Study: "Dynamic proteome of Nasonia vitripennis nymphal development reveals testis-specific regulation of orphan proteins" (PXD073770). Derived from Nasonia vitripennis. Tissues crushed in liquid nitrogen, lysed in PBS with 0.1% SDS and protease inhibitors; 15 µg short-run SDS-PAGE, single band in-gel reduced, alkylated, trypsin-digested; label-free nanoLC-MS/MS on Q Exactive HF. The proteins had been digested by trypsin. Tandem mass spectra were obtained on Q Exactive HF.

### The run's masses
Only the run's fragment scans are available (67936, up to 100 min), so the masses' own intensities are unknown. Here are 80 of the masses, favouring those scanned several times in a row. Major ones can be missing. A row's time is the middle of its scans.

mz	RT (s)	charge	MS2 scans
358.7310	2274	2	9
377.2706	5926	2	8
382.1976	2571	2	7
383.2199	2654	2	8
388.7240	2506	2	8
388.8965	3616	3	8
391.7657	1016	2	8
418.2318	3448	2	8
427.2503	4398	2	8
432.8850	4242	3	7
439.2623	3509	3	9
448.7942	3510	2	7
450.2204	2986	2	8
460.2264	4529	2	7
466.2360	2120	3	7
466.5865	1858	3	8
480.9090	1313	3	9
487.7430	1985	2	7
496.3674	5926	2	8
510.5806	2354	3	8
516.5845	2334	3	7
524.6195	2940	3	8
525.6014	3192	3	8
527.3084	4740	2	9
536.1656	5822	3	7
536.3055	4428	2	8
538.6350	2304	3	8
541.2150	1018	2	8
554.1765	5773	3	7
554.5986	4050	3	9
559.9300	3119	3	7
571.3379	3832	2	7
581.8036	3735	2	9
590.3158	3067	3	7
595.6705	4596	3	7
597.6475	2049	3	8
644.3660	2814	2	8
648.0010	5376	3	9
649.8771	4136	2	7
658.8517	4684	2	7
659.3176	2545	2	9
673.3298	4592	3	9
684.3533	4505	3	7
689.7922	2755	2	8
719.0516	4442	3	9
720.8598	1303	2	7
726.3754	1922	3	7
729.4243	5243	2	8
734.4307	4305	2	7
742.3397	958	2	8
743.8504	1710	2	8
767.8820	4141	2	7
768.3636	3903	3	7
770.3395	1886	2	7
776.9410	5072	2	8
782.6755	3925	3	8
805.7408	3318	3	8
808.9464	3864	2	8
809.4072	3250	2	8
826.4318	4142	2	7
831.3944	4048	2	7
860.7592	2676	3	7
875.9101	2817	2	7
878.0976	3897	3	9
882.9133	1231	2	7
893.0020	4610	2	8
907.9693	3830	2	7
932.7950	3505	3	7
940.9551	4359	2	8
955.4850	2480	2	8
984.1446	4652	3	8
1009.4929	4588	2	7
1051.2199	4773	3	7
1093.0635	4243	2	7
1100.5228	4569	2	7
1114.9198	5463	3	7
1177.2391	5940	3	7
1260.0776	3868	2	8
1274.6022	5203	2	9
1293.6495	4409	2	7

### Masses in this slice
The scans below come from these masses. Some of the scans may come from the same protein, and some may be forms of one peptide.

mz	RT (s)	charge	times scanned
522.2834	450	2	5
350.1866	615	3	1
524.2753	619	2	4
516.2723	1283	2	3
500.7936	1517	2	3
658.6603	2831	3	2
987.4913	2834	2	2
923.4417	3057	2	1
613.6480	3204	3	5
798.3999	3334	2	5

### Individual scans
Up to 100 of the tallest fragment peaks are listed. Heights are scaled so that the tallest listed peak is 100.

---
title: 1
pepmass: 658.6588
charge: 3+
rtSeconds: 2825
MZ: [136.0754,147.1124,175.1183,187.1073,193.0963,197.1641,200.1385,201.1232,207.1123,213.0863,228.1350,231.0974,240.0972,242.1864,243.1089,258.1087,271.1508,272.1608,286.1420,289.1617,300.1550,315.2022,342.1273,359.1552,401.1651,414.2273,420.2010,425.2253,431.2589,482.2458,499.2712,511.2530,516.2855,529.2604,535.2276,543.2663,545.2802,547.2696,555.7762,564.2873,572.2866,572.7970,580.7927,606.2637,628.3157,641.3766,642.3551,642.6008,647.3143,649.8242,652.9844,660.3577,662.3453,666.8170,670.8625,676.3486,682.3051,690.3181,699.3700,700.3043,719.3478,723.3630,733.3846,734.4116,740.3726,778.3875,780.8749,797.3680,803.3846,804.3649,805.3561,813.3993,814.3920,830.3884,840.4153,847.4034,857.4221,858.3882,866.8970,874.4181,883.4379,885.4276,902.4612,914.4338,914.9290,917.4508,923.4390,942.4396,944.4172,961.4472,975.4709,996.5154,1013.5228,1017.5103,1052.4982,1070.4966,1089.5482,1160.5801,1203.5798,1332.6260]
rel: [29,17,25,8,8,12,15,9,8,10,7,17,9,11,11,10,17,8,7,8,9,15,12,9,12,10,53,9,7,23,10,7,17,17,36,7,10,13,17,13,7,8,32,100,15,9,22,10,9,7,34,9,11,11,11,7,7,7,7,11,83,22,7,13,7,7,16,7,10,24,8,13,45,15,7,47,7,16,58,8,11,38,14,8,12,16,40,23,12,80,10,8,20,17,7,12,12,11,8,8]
Fragment annotation: y1 at 175.1183 | y2 at 289.1617 | y3 at 420.2010 | y4 at 535.2276 | y5 at 606.2637 | y6 at 719.3478 | y7 at 847.4034 | y8 at 961.4472 | y9 at 1089.5482 | y9++ at 545.2802 | y10 at 1160.5801 | y10++ at 580.7927 | y12 at 1332.6260 | y12++ at 666.8170 | y13++ at 723.3630 | y14++ at 780.8749 | y16++ at 866.8970 | y17++ at 923.4390 | b2 at 242.1864 | b5 at 529.2604 | b7 at 699.3700 | b8 at 814.3920 | b9 at 885.4276 | b10 at 1013.5228 | b11++ at 564.2873 | b12++ at 628.3157 | y2-H2O at 271.1508 | y7-NH3 at 830.3884 | y8-NH3 at 944.4172 | y10-NH3++ at 572.2866 | y16-NH3++ at 858.3882 | y17-H2O++ at 914.4338 | y17-NH3++ at 914.9290 | b5-H2O at 511.2530 | b8-NH3 at 797.3680 | b11-NH3++ at 555.7762 | b13-NH3++ at 676.3486 | prec-NH3+++ at 652.9844 | AK internal at 200.1385 | NQ internal at 243.1089 | LAD internal at 300.1550 | LGDD internal at 401.1651
ID: KLGDDLGDAKNQLADMNR
Chance of being right: 0.99

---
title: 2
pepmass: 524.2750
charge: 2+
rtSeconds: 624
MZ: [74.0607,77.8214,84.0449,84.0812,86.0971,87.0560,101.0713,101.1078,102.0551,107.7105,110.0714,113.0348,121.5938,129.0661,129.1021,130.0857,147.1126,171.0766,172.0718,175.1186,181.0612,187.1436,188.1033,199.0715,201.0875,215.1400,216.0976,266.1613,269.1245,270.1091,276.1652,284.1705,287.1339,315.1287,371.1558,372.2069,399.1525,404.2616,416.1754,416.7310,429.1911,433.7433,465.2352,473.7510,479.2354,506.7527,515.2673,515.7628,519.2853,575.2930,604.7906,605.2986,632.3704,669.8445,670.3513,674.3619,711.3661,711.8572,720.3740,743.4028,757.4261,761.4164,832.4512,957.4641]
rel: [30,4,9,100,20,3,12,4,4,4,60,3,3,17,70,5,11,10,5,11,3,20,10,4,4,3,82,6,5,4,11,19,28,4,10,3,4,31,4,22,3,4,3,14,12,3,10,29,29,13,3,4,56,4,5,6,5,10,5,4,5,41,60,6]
Fragment annotation: y1 at 175.1186 | y2 at 276.1652 | y3 at 404.2616 | y4 at 519.2853 | y5 at 632.3704 | y6 at 761.4164 | y7 at 832.4512 | y7++ at 416.7310 | y8++ at 473.7510 | b2 at 216.0976 | b3 at 287.1339 | b4 at 416.1754 | y6-H2O at 743.4028 | y6-H2O++ at 372.2069 | y8-NH3++ at 465.2352 | b2-NH3 at 199.0715 | b3-H2O at 269.1245 | b3-NH3 at 270.1091 | b4-NH3 at 399.1525 | a1 at 74.0607 | a2 at 188.1033 | prec-H2O++ at 515.2673 | prec-NH3++ at 515.7628 | AE internal at 201.0875 | NAE internal at 315.1287 | imm. E-H2O at 84.0449 | imm. K-NH3 at 84.0812 | imm. L/I at 86.0971 | imm. N at 87.0560 | imm. K at 101.1078 | imm. E at 102.0551
ID: TNAELDKTR
Chance of being right: 0.99

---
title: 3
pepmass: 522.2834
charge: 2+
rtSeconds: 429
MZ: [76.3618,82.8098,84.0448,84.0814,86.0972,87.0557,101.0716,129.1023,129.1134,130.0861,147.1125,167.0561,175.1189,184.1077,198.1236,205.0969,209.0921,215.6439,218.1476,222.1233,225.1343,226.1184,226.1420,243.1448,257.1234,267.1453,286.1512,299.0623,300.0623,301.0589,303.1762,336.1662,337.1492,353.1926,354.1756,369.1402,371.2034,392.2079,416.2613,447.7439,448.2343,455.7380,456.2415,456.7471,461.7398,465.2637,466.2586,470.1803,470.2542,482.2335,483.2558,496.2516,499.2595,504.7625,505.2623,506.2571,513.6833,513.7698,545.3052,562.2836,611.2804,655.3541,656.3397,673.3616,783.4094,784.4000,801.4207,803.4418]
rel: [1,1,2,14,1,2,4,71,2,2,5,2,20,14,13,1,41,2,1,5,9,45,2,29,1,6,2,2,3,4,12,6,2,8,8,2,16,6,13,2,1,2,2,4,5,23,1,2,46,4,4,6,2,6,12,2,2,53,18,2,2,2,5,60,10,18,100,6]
Fragment annotation: y1 at 175.1189 | y2 at 303.1762 | y3 at 416.2613 | y4 at 545.3052 | y5 at 673.3616 | y6 at 801.4207 | y7++ at 465.2637 | b2 at 243.1448 | b3 at 371.2034 | b4 at 499.2595 | y2-NH3 at 286.1512 | y5-H2O at 655.3541 | y5-NH3 at 656.3397 | y6-H2O at 783.4094 | y6-NH3 at 784.4000 | y6-H2O++ at 392.2079 | y7-NH3++ at 456.7471 | b2-H2O at 225.1343 | b2-NH3 at 226.1184 | b3-H2O at 353.1926 | b3-NH3 at 354.1756 | b4-NH3 at 482.2335 | b5-NH3 at 611.2804 | a1 at 87.0557 | prec-NH3++ at 513.7698 | QQ internal at 257.1234 | imm. E-H2O at 84.0448 | imm. K-NH3 at 84.0814 | imm. L/I at 86.0972 | imm. Q at 101.0716 | imm. R at 129.1134
ID: NKQQELQR
Chance of being right: 0.99

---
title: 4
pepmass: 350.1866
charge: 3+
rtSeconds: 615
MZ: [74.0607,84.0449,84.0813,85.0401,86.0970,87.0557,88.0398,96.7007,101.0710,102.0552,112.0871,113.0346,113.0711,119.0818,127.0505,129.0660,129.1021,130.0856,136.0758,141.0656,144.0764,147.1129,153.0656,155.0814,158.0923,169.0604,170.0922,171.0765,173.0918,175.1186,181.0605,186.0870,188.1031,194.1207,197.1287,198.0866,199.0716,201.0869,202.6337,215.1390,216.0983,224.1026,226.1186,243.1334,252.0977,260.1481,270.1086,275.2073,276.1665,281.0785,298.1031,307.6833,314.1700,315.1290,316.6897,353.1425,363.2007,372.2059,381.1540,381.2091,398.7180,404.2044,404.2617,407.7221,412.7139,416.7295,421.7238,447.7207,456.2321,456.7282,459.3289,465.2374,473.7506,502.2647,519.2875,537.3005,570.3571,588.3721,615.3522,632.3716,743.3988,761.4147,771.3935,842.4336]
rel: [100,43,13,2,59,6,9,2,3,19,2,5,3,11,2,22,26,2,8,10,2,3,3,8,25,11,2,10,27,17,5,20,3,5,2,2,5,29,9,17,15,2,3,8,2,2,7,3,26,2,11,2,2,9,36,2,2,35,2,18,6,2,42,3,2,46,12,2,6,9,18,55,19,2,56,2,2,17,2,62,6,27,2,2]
Fragment annotation: y1 at 175.1186 | y2 at 276.1665 | y3 at 404.2617 | y3++ at 202.6337 | y4 at 519.2875 | y4++ at 260.1481 | y5 at 632.3716 | y5++ at 316.6897 | y6 at 761.4147 | y6++ at 381.2091 | y7++ at 416.7295 | y8++ at 473.7506 | b2 at 216.0983 | y1-NH3 at 158.0923 | y3-NH3++ at 194.1207 | y4-NH3 at 502.2647 | y5-H2O++ at 307.6833 | y6-H2O at 743.3988 | y6-H2O++ at 372.2059 | y7-H2O++ at 407.7221 | y8-NH3++ at 465.2374 | b2-H2O at 198.0866 | b2-NH3 at 199.0716 | b3-NH3 at 270.1086 | a1 at 74.0607 | a2 at 188.1031 | AE-CO internal at 173.0918 | NA internal at 186.0870 | AE internal at 201.0869 | EL-CO internal at 215.1390 | EL internal at 243.1334 | AEL internal at 314.1700 | NAE internal at 315.1290 | imm. E-H2O at 84.0449 | imm. K-NH3 at 84.0813 | imm. L/I at 86.0970 | imm. N at 87.0557 | imm. D at 88.0398 | imm. E at 102.0552 | imm. R-NH3 at 112.0871
ID: TNAELDKTR isolated at M+1
Chance of being right: 0.99

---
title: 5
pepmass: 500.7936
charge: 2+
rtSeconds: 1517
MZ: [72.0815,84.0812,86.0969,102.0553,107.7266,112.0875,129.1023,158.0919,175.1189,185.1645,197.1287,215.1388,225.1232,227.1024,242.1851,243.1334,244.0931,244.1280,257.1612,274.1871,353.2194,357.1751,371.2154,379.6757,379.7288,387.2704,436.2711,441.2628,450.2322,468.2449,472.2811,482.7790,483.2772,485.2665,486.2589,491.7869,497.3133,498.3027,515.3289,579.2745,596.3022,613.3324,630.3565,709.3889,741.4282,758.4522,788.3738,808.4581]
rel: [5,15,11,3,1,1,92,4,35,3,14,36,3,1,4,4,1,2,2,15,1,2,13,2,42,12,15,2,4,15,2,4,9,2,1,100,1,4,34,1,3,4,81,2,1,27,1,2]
Fragment annotation: y1 at 175.1189 | y2 at 274.1871 | y3 at 387.2704 | y4 at 515.3289 | y5 at 630.3565 | y6 at 758.4522 | y6++ at 379.7288 | y7++ at 436.2711 | b2 at 243.1334 | b4 at 486.2589 | y1-NH3 at 158.0919 | y2-NH3 at 257.1612 | y4-NH3 at 498.3027 | y5-NH3 at 613.3324 | y6-NH3 at 741.4282 | y6-NH3++ at 371.2154 | b2-H2O at 225.1232 | b3-H2O at 353.2194 | b4-H2O at 468.2449 | b5-H2O at 596.3022 | b6-H2O at 709.3889 | b7-H2O at 808.4581 | a1 at 102.0553 | a2 at 215.1388 | prec-H2O++ at 491.7869 | LK internal at 242.1851 | DQ internal at 244.0931 | KD internal at 244.1280 | DQL internal at 357.1751 | imm. V at 72.0815 | imm. K-NH3 at 84.0812 | imm. L/I at 86.0969 | imm. R-NH3 at 112.0875
ID: ELKDQLVR
Chance of being right: 0.99

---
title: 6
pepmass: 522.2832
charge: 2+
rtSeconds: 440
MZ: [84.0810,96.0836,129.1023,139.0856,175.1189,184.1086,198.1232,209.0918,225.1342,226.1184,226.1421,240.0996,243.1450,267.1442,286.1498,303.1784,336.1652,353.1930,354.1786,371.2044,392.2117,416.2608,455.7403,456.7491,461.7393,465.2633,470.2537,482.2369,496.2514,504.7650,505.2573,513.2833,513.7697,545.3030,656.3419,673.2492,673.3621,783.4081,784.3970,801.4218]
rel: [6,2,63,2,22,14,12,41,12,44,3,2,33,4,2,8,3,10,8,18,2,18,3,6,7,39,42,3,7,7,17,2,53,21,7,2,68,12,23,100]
The same precursor as scan 3 and at about the same time. Shared peaks include scan 3's b3, y1, y2, y3, y4, y5, y6 and y7++.
Fragment annotation: y1 at 175.1189 | y2 at 303.1784 | y3 at 416.2608 | y4 at 545.3030 | y5 at 673.3621 | y6 at 801.4218 | y7++ at 465.2633 | b2 at 243.1450 | b3 at 371.2044 | y2-NH3 at 286.1498 | y5-NH3 at 656.3419 | y6-H2O at 783.4081 | y6-NH3 at 784.3970 | y6-H2O++ at 392.2117 | y7-NH3++ at 456.7491 | b2-H2O at 225.1342 | b2-NH3 at 226.1184 | b3-H2O at 353.1930 | b3-NH3 at 354.1786 | b4-NH3 at 482.2369 | prec-H2O++ at 513.2833 | prec-NH3++ at 513.7697 | imm. K-NH3 at 84.0810
ID: NKQQELQR
Chance of being right: 0.99

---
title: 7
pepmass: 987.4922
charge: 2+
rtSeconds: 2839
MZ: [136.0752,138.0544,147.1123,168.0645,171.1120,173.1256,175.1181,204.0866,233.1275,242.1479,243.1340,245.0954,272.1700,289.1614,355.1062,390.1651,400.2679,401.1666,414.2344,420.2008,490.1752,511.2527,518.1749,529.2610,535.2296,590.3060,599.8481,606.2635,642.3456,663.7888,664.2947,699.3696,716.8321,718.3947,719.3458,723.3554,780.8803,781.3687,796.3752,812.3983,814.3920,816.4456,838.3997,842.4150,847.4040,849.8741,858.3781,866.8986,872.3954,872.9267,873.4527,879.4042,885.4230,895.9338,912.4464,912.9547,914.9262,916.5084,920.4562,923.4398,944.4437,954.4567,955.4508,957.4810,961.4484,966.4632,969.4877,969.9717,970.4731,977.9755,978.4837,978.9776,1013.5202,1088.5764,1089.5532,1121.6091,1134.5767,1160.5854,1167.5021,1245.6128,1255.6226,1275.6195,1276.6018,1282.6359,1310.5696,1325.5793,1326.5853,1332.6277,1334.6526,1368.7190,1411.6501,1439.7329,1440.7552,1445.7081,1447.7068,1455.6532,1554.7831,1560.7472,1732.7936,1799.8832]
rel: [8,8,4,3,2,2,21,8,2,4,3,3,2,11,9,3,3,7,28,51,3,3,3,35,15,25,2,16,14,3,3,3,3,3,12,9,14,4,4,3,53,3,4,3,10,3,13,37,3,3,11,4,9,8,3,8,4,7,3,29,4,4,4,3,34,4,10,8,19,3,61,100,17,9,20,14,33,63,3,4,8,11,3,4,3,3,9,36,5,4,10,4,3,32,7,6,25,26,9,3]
Same neutral mass as scan 1, at another charge and at about the same time. Shared peaks include scan 1's y8, y9, y10, y12, y13++, y14++, y16++ and y17++.
Fragment annotation: y1 at 175.1181 | y2 at 289.1614 | y3 at 420.2008 | y4 at 535.2296 | y5 at 606.2635 | y6 at 719.3458 | y7 at 847.4040 | y8 at 961.4484 | y9 at 1089.5532 | y10 at 1160.5854 | y11 at 1275.6195 | y12 at 1332.6277 | y13 at 1445.7081 | y13++ at 723.3554 | y14 at 1560.7472 | y14++ at 780.8803 | y15++ at 838.3997 | y16 at 1732.7936 | y16++ at 866.8986 | y17++ at 923.4398 | b4 at 414.2344 | b5 at 529.2610 | b6 at 642.3456 | b7 at 699.3696 | b8 at 814.3920 | b9 at 885.4230 | b10 at 1013.5202 | b12 at 1255.6226 | b13 at 1368.7190 | b14 at 1439.7329 | b15 at 1554.7831 | b17 at 1799.8832 | y8-NH3 at 944.4437 | y16-NH3++ at 858.3781 | y17-NH3++ at 914.9262 | b5-H2O at 511.2527 | b8-H2O at 796.3752 | prec-H2O++ at 978.4837 | prec-NH3++ at 978.9776 | LG internal at 171.1120 | QL internal at 242.1479 | LGDD internal at 401.1666
ID: KLGDDLGDAKNQLADMNR
Chance of being right: 0.99

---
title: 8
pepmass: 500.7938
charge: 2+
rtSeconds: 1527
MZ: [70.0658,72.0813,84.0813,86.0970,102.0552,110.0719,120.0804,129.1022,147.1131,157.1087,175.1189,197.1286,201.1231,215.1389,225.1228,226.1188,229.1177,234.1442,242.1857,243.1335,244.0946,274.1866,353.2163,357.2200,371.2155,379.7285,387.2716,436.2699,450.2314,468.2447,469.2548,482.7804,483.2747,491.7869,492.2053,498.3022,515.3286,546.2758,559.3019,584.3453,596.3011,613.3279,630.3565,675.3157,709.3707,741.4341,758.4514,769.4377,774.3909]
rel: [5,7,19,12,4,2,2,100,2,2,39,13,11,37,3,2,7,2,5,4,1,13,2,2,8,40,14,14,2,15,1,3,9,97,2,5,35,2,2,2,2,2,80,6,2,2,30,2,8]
Same precursor as scan 5 and at about the same time. Shared peaks include scan 5's y1, y2, y3, y4, y5, y6, y6++ and y7++.
Fragment annotation: y1 at 175.1189 | y2 at 274.1866 | y3 at 387.2716 | y4 at 515.3286 | y5 at 630.3565 | y6 at 758.4514 | y6++ at 379.7285 | y7++ at 436.2699 | b2 at 243.1335 | y1-H2O at 157.1087 | y4-NH3 at 498.3022 | y5-NH3 at 613.3279 | y6-NH3++ at 371.2155 | b2-H2O at 225.1228 | b3-H2O at 353.2163 | b4-H2O at 468.2447 | b5-H2O at 596.3011 | a1 at 102.0552 | a2 at 215.1389 | prec-H2O++ at 491.7869 | LK internal at 242.1857 | DQ internal at 244.0946 | imm. V at 72.0813 | imm. K-NH3 at 84.0813 | imm. L/I at 86.0970
ID: ELKDQLVR
Chance of being right: 0.99

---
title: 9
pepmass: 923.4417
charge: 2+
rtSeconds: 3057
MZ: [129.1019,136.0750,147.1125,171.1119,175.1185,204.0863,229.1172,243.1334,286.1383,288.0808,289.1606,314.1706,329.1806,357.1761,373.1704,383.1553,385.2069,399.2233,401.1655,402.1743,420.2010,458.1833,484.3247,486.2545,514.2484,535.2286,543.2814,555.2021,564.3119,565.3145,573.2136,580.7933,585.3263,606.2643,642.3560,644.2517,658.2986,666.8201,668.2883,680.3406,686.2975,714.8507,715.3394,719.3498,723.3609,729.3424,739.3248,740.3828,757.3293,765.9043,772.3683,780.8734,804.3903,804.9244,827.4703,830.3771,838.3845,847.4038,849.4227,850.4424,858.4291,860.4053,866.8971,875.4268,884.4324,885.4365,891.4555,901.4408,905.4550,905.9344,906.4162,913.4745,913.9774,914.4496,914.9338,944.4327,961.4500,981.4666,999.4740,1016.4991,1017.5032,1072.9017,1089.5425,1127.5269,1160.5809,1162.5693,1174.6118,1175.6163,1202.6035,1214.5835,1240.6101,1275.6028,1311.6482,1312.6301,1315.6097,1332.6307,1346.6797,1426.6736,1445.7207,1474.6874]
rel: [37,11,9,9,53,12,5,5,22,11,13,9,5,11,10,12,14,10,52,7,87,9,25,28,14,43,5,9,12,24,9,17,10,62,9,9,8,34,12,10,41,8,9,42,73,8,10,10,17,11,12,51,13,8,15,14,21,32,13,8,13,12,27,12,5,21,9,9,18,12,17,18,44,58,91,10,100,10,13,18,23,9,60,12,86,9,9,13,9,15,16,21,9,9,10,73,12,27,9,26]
Relative to scan 1, this peptide measures about 128.09 Da lighter. Recurring here: that scan's y9, y10, y10++, y12, y12++, y13++, y14++ and y16++. Moved by the same mass: that scan's b5 to 401.1655 (b4 here), b8 to 686.2975 (b7 here), b9 to 757.3293 (b8 here), b10 to 885.4365 (b9 here).
Fragment annotation: y1 at 175.1185 | y2 at 289.1606 | y3 at 420.2010 | y4 at 535.2286 | y5 at 606.2643 | y6 at 719.3498 | y7 at 847.4038 | y8 at 961.4500 | y9 at 1089.5425 | y10 at 1160.5809 | y10++ at 580.7933 | y11 at 1275.6028 | y12 at 1332.6307 | y12++ at 666.8201 | y13 at 1445.7207 | y13++ at 723.3609 | y14++ at 780.8734 | y15++ at 838.3845 | y16++ at 866.8971 | b2 at 171.1119 | b3 at 286.1383 | b4 at 401.1655 | b5 at 514.2484 | b7 at 686.2975 | b8 at 757.3293 | b9 at 885.4365 | b10 at 999.4740 | b11 at 1127.5269 | b12 at 1240.6101 | b13 at 1311.6482 | b14 at 1426.6736 | y7-NH3 at 830.3771 | y8-NH3 at 944.4327 | y12-NH3 at 1315.6097 | y12-NH3++ at 658.2986 | y13-NH3++ at 714.8507 | y14-NH3++ at 772.3683 | b4-H2O at 383.1553 | b7-H2O at 668.2883 | b8-H2O at 739.3248 | b10-H2O at 981.4666 | a4 at 373.1704 | a5 at 486.2545 | a8 at 729.3424 | prec-NH3++ at 914.9338 | DL internal at 229.1172 | GDD internal at 288.0808 | LGDA internal at 357.1761
ID: LGDDLGDAKNQLADMNR
Chance of being right: 0.99

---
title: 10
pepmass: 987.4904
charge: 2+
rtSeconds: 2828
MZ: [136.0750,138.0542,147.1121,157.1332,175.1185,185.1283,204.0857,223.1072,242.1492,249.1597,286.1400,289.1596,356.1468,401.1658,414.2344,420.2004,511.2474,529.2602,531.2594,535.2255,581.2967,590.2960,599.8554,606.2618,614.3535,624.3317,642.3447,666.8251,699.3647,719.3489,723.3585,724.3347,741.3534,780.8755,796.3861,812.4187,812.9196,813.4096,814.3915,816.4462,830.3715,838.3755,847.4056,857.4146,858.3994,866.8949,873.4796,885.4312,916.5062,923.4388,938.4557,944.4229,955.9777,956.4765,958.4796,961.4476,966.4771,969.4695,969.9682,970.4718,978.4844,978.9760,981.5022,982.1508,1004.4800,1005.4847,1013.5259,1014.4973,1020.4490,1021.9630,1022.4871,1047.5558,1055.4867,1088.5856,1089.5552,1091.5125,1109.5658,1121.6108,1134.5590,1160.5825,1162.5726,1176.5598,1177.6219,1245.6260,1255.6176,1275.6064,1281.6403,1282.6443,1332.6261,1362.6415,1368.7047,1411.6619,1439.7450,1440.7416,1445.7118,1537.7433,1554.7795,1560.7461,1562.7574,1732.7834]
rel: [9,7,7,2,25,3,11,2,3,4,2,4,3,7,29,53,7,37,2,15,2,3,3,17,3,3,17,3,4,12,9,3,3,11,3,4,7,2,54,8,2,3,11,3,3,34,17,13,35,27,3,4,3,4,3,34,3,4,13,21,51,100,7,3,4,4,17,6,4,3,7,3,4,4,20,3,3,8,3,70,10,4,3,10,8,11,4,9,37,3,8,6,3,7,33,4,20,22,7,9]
Same precursor as scan 7 and at about the same time. Recurring here: scan 7's y12, y13, y13++, y14, y14++, y16, y16++ and y17++.
Fragment annotation: y1 at 175.1185 | y2 at 289.1596 | y3 at 420.2004 | y4 at 535.2255 | y5 at 606.2618 | y6 at 719.3489 | y7 at 847.4056 | y8 at 961.4476 | y9 at 1089.5552 | y10 at 1160.5825 | y11 at 1275.6064 | y12 at 1332.6261 | y12++ at 666.8251 | y13 at 1445.7118 | y13++ at 723.3585 | y14 at 1560.7461 | y14++ at 780.8755 | y16 at 1732.7834 | y16++ at 866.8949 | y17++ at 923.4388 | b4 at 414.2344 | b5 at 529.2602 | b6 at 642.3447 | b7 at 699.3647 | b8 at 814.3915 | b9 at 885.4312 | b10 at 1013.5259 | b12 at 1255.6176 | b13 at 1368.7047 | b14 at 1439.7450 | b15 at 1554.7795 | y7-NH3 at 830.3715 | y8-NH3 at 944.4229 | b5-H2O at 511.2474 | b6-H2O at 624.3317 | b8-H2O at 796.3861 | b11-H2O at 1109.5658 | b15-NH3 at 1537.7433 | prec-H2O++ at 978.4844 | prec-NH3++ at 978.9760 | LA-CO internal at 157.1332 | LA internal at 185.1283 | QL internal at 242.1492 | LGD internal at 286.1400 | LGDD internal at 401.1658
ID: KLGDDLGDAKNQLADMNR
Chance of being right: 0.99

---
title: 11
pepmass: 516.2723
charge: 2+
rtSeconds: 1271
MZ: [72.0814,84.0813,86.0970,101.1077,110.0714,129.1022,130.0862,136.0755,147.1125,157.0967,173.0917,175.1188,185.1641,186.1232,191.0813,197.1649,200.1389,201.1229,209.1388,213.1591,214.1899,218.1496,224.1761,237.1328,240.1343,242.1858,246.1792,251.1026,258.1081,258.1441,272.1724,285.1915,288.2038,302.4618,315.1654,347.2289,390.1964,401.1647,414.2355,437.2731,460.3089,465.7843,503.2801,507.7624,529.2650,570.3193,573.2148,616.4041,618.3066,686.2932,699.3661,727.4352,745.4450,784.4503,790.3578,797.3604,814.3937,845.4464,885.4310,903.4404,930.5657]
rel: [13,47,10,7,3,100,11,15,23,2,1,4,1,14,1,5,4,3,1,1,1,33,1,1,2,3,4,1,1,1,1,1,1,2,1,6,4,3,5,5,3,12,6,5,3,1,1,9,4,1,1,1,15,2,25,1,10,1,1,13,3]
Compared with scan 1, this peptide measures about 942.42 Da lighter. The peaks in common include that scan's b2, b5, b7, b8 and b9. Moved by the same mass: that scan's y10 to 218.1496 (y2 here), y12 to 390.1964 (y4 here).
Fragment annotation: y1 at 147.1125 | y2 at 218.1496 | y4 at 390.1964 | y5 at 503.2801 | y6 at 618.3066 | y8 at 790.3578 | y9 at 903.4404 | b2 at 242.1858 | b4 at 414.2355 | b5 at 529.2650 | b7 at 699.3661 | b8 at 814.3937 | b9 at 885.4310 | y1-H2O at 129.1022 | y1-NH3 at 130.0862 | y2-H2O at 200.1389 | y2-NH3 at 201.1229 | y3-H2O at 315.1654 | b2-H2O at 224.1761 | b8-NH3 at 797.3604 | a1 at 101.1077 | a2 at 214.1899 | prec-NH3++ at 507.7624 | LGDD internal at 401.1647 | imm. K-NH3 at 84.0813 | imm. L/I at 86.0970
ID: KLGDDLGDAK
Chance of being right: 0.99
Another precursor seems to contribute: VGKEGVITVK [z=2] - b2 at 157.0967 | y2 at 246.1792 | b3 at 285.1915 | y3 at 347.2289 | y4 at 460.3089 | b6 at 570.3193 | y6 at 616.4041 | y7 at 745.4450 | b8 at 784.4503 | y9 at 930.5657

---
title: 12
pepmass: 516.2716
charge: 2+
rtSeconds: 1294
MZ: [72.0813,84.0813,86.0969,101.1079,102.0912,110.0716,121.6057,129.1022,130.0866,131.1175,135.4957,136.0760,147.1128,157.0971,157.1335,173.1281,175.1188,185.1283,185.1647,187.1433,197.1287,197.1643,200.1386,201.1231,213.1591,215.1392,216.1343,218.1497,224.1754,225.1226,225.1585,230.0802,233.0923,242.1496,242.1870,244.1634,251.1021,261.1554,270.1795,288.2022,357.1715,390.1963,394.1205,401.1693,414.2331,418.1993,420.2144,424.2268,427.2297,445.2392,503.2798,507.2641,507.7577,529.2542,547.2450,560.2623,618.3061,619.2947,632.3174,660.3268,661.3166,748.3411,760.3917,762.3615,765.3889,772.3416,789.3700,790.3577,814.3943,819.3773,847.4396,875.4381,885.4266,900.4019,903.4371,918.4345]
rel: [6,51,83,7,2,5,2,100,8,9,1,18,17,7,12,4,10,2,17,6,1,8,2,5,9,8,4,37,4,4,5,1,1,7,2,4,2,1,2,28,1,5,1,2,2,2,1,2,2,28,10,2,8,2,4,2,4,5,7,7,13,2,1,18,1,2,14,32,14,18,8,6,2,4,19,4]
The same precursor as scan 11 and at about the same time. Shared peaks include scan 11's b9, y1, y2, y4, y5, y6, y8 and y9.
Fragment annotation: y1 at 147.1128 | y2 at 218.1497 | y4 at 390.1963 | y5 at 503.2798 | y6 at 618.3061 | y8 at 790.3577 | y9 at 903.4371 | b2 at 242.1870 | b4 at 414.2331 | b5 at 529.2542 | b8 at 814.3943 | b9 at 885.4266 | y1-H2O at 129.1022 | y1-NH3 at 130.0866 | y2-H2O at 200.1386 | y2-NH3 at 201.1231 | y8-H2O at 772.3416 | b2-H2O at 224.1754 | b2-NH3 at 225.1585 | a1 at 101.1079 | prec-H2O++ at 507.2641 | prec-NH3++ at 507.7577 | imm. K-NH3 at 84.0813 | imm. L/I at 86.0969
ID: KLGDDLGDAK
Chance of being right: 0.99

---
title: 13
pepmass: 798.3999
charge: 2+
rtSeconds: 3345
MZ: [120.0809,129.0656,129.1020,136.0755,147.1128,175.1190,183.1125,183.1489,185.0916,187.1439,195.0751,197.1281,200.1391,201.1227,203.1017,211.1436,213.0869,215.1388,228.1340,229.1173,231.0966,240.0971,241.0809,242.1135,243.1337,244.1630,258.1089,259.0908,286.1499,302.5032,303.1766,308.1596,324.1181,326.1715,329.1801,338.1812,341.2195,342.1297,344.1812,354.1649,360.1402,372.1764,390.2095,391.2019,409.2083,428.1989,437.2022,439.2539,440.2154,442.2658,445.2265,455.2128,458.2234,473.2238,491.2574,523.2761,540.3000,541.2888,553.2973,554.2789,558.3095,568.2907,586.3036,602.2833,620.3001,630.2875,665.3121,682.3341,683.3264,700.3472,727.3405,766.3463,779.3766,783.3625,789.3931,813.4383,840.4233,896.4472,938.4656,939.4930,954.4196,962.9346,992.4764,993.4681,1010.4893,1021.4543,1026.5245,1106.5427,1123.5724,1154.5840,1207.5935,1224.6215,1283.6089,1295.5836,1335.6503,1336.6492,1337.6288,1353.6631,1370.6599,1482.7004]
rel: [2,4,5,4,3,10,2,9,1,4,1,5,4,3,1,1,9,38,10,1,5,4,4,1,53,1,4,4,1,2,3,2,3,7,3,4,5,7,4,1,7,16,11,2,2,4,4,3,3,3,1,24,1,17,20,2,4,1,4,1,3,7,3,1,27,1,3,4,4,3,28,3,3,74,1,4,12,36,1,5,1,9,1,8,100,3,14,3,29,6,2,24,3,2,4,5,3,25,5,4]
Fragment annotation: y1 at 175.1190 | y2 at 303.1766 | y3 at 390.2095 | y4 at 491.2574 | y5 at 620.3001 | y6 at 783.3625 | y7 at 896.4472 | y8 at 1010.4893 | y9 at 1123.5724 | y10 at 1224.6215 | y11 at 1353.6631 | y12 at 1482.7004 | b2 at 243.1337 | b3 at 372.1764 | b4 at 473.2238 | b5 at 586.3036 | b6 at 700.3472 | b7 at 813.4383 | y2-NH3 at 286.1499 | y5-H2O at 602.2833 | y7-NH3++ at 440.2154 | y8-H2O at 992.4764 | y8-NH3 at 993.4681 | y9-NH3 at 1106.5427 | y10-NH3 at 1207.5935 | y11-H2O at 1335.6503 | b3-H2O at 354.1649 | b4-H2O at 455.2128 | b6-H2O at 682.3341 | b6-NH3 at 683.3264 | a2 at 215.1388 | a3 at 344.1812 | a4 at 445.2265 | a5 at 558.3095 | prec-H2O++ at 789.3931 | IN-CO internal at 200.1391 | ET-CO internal at 203.1017 | ET-H2O internal at 213.0869 | IN internal at 228.1340 | ET internal at 231.0966 | EE-H2O internal at 241.0809 | EE internal at 259.0908 | TIN internal at 329.1801 | INL internal at 341.2195 | EET-H2O internal at 342.1297 | EET internal at 360.1402 | TINL internal at 442.2658 | ETIN internal at 458.2234 | imm. Y at 136.0755 | y11-H2O isotope at 1336.6492
ID: LEETINLYETSQR
Chance of being right: 0.99

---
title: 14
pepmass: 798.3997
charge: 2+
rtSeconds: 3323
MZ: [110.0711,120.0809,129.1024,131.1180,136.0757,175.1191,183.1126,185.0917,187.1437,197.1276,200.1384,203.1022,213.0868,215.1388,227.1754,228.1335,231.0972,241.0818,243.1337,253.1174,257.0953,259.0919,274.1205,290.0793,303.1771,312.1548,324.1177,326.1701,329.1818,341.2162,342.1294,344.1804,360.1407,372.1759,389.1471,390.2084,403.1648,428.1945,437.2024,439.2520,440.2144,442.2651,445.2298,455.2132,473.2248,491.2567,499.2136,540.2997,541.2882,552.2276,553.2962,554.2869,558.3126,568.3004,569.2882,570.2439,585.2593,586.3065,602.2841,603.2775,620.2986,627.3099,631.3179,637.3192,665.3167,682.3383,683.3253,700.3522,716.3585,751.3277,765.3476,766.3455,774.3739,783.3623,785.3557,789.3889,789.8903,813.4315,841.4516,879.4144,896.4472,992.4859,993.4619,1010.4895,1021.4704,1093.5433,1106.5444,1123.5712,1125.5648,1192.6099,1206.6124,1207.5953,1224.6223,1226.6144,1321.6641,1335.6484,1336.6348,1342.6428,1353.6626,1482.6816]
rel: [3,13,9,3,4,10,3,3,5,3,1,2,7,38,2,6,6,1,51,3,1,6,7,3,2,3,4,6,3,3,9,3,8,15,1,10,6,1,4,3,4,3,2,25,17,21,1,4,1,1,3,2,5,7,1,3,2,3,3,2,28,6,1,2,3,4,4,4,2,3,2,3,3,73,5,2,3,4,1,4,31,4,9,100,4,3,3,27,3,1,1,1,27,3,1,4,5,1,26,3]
Same precursor as scan 13 and at about the same time. The peaks in common include scan 13's y4, y5, y6, y7, y8, y9, y10 and y11.
Fragment annotation: y1 at 175.1191 | y2 at 303.1771 | y3 at 390.2084 | y4 at 491.2567 | y5 at 620.2986 | y6 at 783.3623 | y7 at 896.4472 | y8 at 1010.4895 | y9 at 1123.5712 | y10 at 1224.6223 | y11 at 1353.6626 | b2 at 243.1337 | b3 at 372.1759 | b4 at 473.2248 | b5 at 586.3065 | b6 at 700.3522 | b7 at 813.4315 | y5-H2O at 602.2841 | y5-NH3 at 603.2775 | y6-H2O at 765.3476 | y7-NH3 at 879.4144 | y7-NH3++ at 440.2144 | y8-H2O at 992.4859 | y8-NH3 at 993.4619 | y9-NH3 at 1106.5444 | y10-NH3 at 1207.5953 | y11-H2O at 1335.6484 | y11-NH3 at 1336.6348 | b4-H2O at 455.2132 | b5-H2O at 568.3004 | b6-H2O at 682.3383 | b6-NH3 at 683.3253 | a2 at 215.1388 | a3 at 344.1804 | a4 at 445.2298 | a5 at 558.3126 | prec-H2O++ at 789.3889 | prec-NH3++ at 789.8903 | IN-CO internal at 200.1384 | ET-CO internal at 203.1022 | ET-H2O internal at 213.0868 | IN internal at 228.1335 | ET internal at 231.0972 | EE-H2O internal at 241.0818 | EE internal at 259.0919 | TIN internal at 329.1818 | INL internal at 341.2162 | EET-H2O internal at 342.1294 | EET internal at 360.1407 | TINL internal at 442.2651 | imm. Y at 136.0757
ID: LEETINLYETSQR
Chance of being right: 0.99

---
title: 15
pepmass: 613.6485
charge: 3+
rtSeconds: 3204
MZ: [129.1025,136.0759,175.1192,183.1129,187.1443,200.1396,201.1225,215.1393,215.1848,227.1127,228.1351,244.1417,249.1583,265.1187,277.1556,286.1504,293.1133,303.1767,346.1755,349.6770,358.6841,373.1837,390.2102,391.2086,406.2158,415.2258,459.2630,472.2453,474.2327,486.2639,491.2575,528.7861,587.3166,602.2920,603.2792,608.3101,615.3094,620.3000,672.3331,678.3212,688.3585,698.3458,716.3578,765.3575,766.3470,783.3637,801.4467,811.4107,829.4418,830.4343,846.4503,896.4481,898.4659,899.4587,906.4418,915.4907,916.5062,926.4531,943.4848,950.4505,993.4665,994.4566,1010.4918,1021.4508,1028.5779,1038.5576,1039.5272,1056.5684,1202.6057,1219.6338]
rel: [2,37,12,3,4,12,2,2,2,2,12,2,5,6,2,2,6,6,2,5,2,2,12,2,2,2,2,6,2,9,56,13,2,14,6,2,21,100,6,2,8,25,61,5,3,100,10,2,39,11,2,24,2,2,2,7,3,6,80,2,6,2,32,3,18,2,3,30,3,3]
Against scan 13, this peptide measures about 243.14 Da heavier. The peaks in common include scan 13's y1, y2, y3, y4, y5, y6, y7 and y8. Shifted by that mass: that scan's b2 to 486.2639 (b4 here), b3 to 615.3094 (b5 here), b4 to 716.3578 (b6 here), b5 to 829.4418 (b7 here), b6 to 943.4848 (b8 here).
Fragment annotation: y1 at 175.1192 | y2 at 303.1767 | y3 at 390.2102 | y4 at 491.2575 | y5 at 620.3000 | y6 at 783.3637 | y7 at 896.4481 | y8 at 1010.4918 | b2 at 244.1417 | b4 at 486.2639 | b5 at 615.3094 | b6 at 716.3578 | b6++ at 358.6841 | b7 at 829.4418 | b7++ at 415.2258 | b8 at 943.4848 | b8++ at 472.2453 | b9 at 1056.5684 | b9++ at 528.7861 | b10 at 1219.6338 | y2-NH3 at 286.1504 | y3-NH3 at 373.1837 | y4-NH3 at 474.2327 | y5-H2O at 602.2920 | y5-NH3 at 603.2792 | y6-H2O at 765.3575 | y8-NH3 at 993.4665 | b2-NH3 at 227.1127 | b6-H2O at 698.3458 | b6-H2O++ at 349.6770 | b7-H2O++ at 406.2158 | b8-NH3 at 926.4531 | b9-H2O at 1038.5576 | b10-NH3 at 1202.6057 | a5 at 587.3166 | a6 at 688.3585 | a7 at 801.4467 | a8 at 915.4907 | a9 at 1028.5779 | TI-CO internal at 187.1443 | IN-CO internal at 200.1396 | TI internal at 215.1393 | IN internal at 228.1351 | LY-CO internal at 249.1583 | YE-CO internal at 265.1187 | LY internal at 277.1556 | YE internal at 293.1133 | imm. Y at 136.0759
ID: SRLEETINLYETSQR
Chance of being right: 0.99

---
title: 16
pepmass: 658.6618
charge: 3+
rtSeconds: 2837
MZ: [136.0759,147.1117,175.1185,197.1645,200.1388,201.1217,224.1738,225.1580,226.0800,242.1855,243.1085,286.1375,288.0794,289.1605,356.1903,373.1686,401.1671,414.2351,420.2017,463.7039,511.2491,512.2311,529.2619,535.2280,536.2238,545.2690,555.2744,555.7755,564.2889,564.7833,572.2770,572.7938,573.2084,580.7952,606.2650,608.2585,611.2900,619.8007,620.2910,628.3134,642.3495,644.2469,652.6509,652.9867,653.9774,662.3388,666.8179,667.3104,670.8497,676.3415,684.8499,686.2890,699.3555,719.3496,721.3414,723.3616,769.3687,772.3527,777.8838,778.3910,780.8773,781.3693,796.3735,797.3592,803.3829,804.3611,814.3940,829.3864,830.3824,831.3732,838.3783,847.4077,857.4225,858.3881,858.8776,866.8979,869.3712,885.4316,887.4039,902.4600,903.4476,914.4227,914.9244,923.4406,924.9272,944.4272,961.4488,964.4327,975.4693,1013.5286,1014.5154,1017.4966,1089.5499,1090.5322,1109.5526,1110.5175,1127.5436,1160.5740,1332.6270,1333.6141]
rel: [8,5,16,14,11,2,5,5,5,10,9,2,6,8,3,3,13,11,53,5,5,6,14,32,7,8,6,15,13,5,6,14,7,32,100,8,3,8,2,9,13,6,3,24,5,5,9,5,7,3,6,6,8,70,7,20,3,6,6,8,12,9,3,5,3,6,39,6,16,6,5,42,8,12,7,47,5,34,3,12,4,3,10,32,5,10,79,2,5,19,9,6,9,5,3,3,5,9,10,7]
The same neutral mass as scan 10, in a different charge state and at about the same time. Shared peaks include that scan's y9, y10, y12, y12++, y13++, y14++, y16++ and y17++.
Fragment annotation: y1 at 175.1185 | y2 at 289.1605 | y3 at 420.2017 | y4 at 535.2280 | y5 at 606.2650 | y6 at 719.3496 | y7 at 847.4077 | y8 at 961.4488 | y9 at 1089.5499 | y9++ at 545.2690 | y10 at 1160.5740 | y10++ at 580.7952 | y12 at 1332.6270 | y12++ at 666.8179 | y13++ at 723.3616 | y14++ at 780.8773 | y15++ at 838.3783 | y16++ at 866.8979 | y17++ at 923.4406 | b2 at 242.1855 | b4 at 414.2351 | b5 at 529.2619 | b6 at 642.3495 | b7 at 699.3555 | b8 at 814.3940 | b9 at 885.4316 | b10 at 1013.5286 | b11++ at 564.2889 | b12++ at 628.3134 | b13++ at 684.8499 | b15++ at 777.8838 | y7-H2O at 829.3864 | y7-NH3 at 830.3824 | y8-NH3 at 944.4272 | y10-NH3++ at 572.2770 | y14-NH3++ at 772.3527 | y16-NH3++ at 858.3881 | y17-H2O++ at 914.4227 | y17-NH3++ at 914.9244 | b2-H2O at 224.1738 | b2-NH3 at 225.1580 | b5-H2O at 511.2491 | b5-NH3 at 512.2311 | b8-H2O at 796.3735 | b8-NH3 at 797.3592 | b11-H2O at 1109.5526 | b11-H2O++ at 555.2744 | b11-NH3++ at 555.7755 | b12-NH3++ at 619.8007 | b13-NH3++ at 676.3415 | b15-NH3++ at 769.3687 | prec-H2O+++ at 652.6509 | prec-NH3+++ at 652.9867 | AK internal at 200.1388 | NQ internal at 243.1085 | LGD internal at 286.1375 | GDD internal at 288.0794 | NQL internal at 356.1903 | LGDD internal at 401.1671 | b15++ isotope at 778.3910
ID: KLGDDLGDAKNQLADMNR
Chance of being right: 0.99

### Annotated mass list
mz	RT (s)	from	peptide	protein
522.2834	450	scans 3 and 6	NKQQELQR	Paramyosin (A0A7M7H8N9)
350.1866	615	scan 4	TNAELDKTR isolated at M+1	Paramyosin (A0A7M7H8N9)
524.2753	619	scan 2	TNAELDKTR	Paramyosin (A0A7M7H8N9)
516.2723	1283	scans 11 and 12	KLGDDLGDAK	Paramyosin (A0A7M7H8N9)
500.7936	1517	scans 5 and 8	ELKDQLVR	Paramyosin (A0A7M7H8N9)
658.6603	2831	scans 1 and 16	KLGDDLGDAKNQLADMNR	Paramyosin (A0A7M7H8N9)
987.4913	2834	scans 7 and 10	KLGDDLGDAKNQLADMNR	Paramyosin (A0A7M7H8N9)
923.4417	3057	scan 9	LGDDLGDAKNQLADMNR	Paramyosin (A0A7M7H8N9)
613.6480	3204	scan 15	SRLEETINLYETSQR	Paramyosin (A0A7M7H8N9)
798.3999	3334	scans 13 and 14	LEETINLYETSQR	Paramyosin (A0A7M7H8N9)

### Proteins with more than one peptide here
- Scans 1, 2, 3, 4, 5, 6, 7, 8, 9, 10, 11, 12, 13, 14, 15 and 16: 8 peptides of Paramyosin (100114679, A0A7M7H8N9). These scans cover residues 386-400, 404-428 and 432-449 of its 877 residues.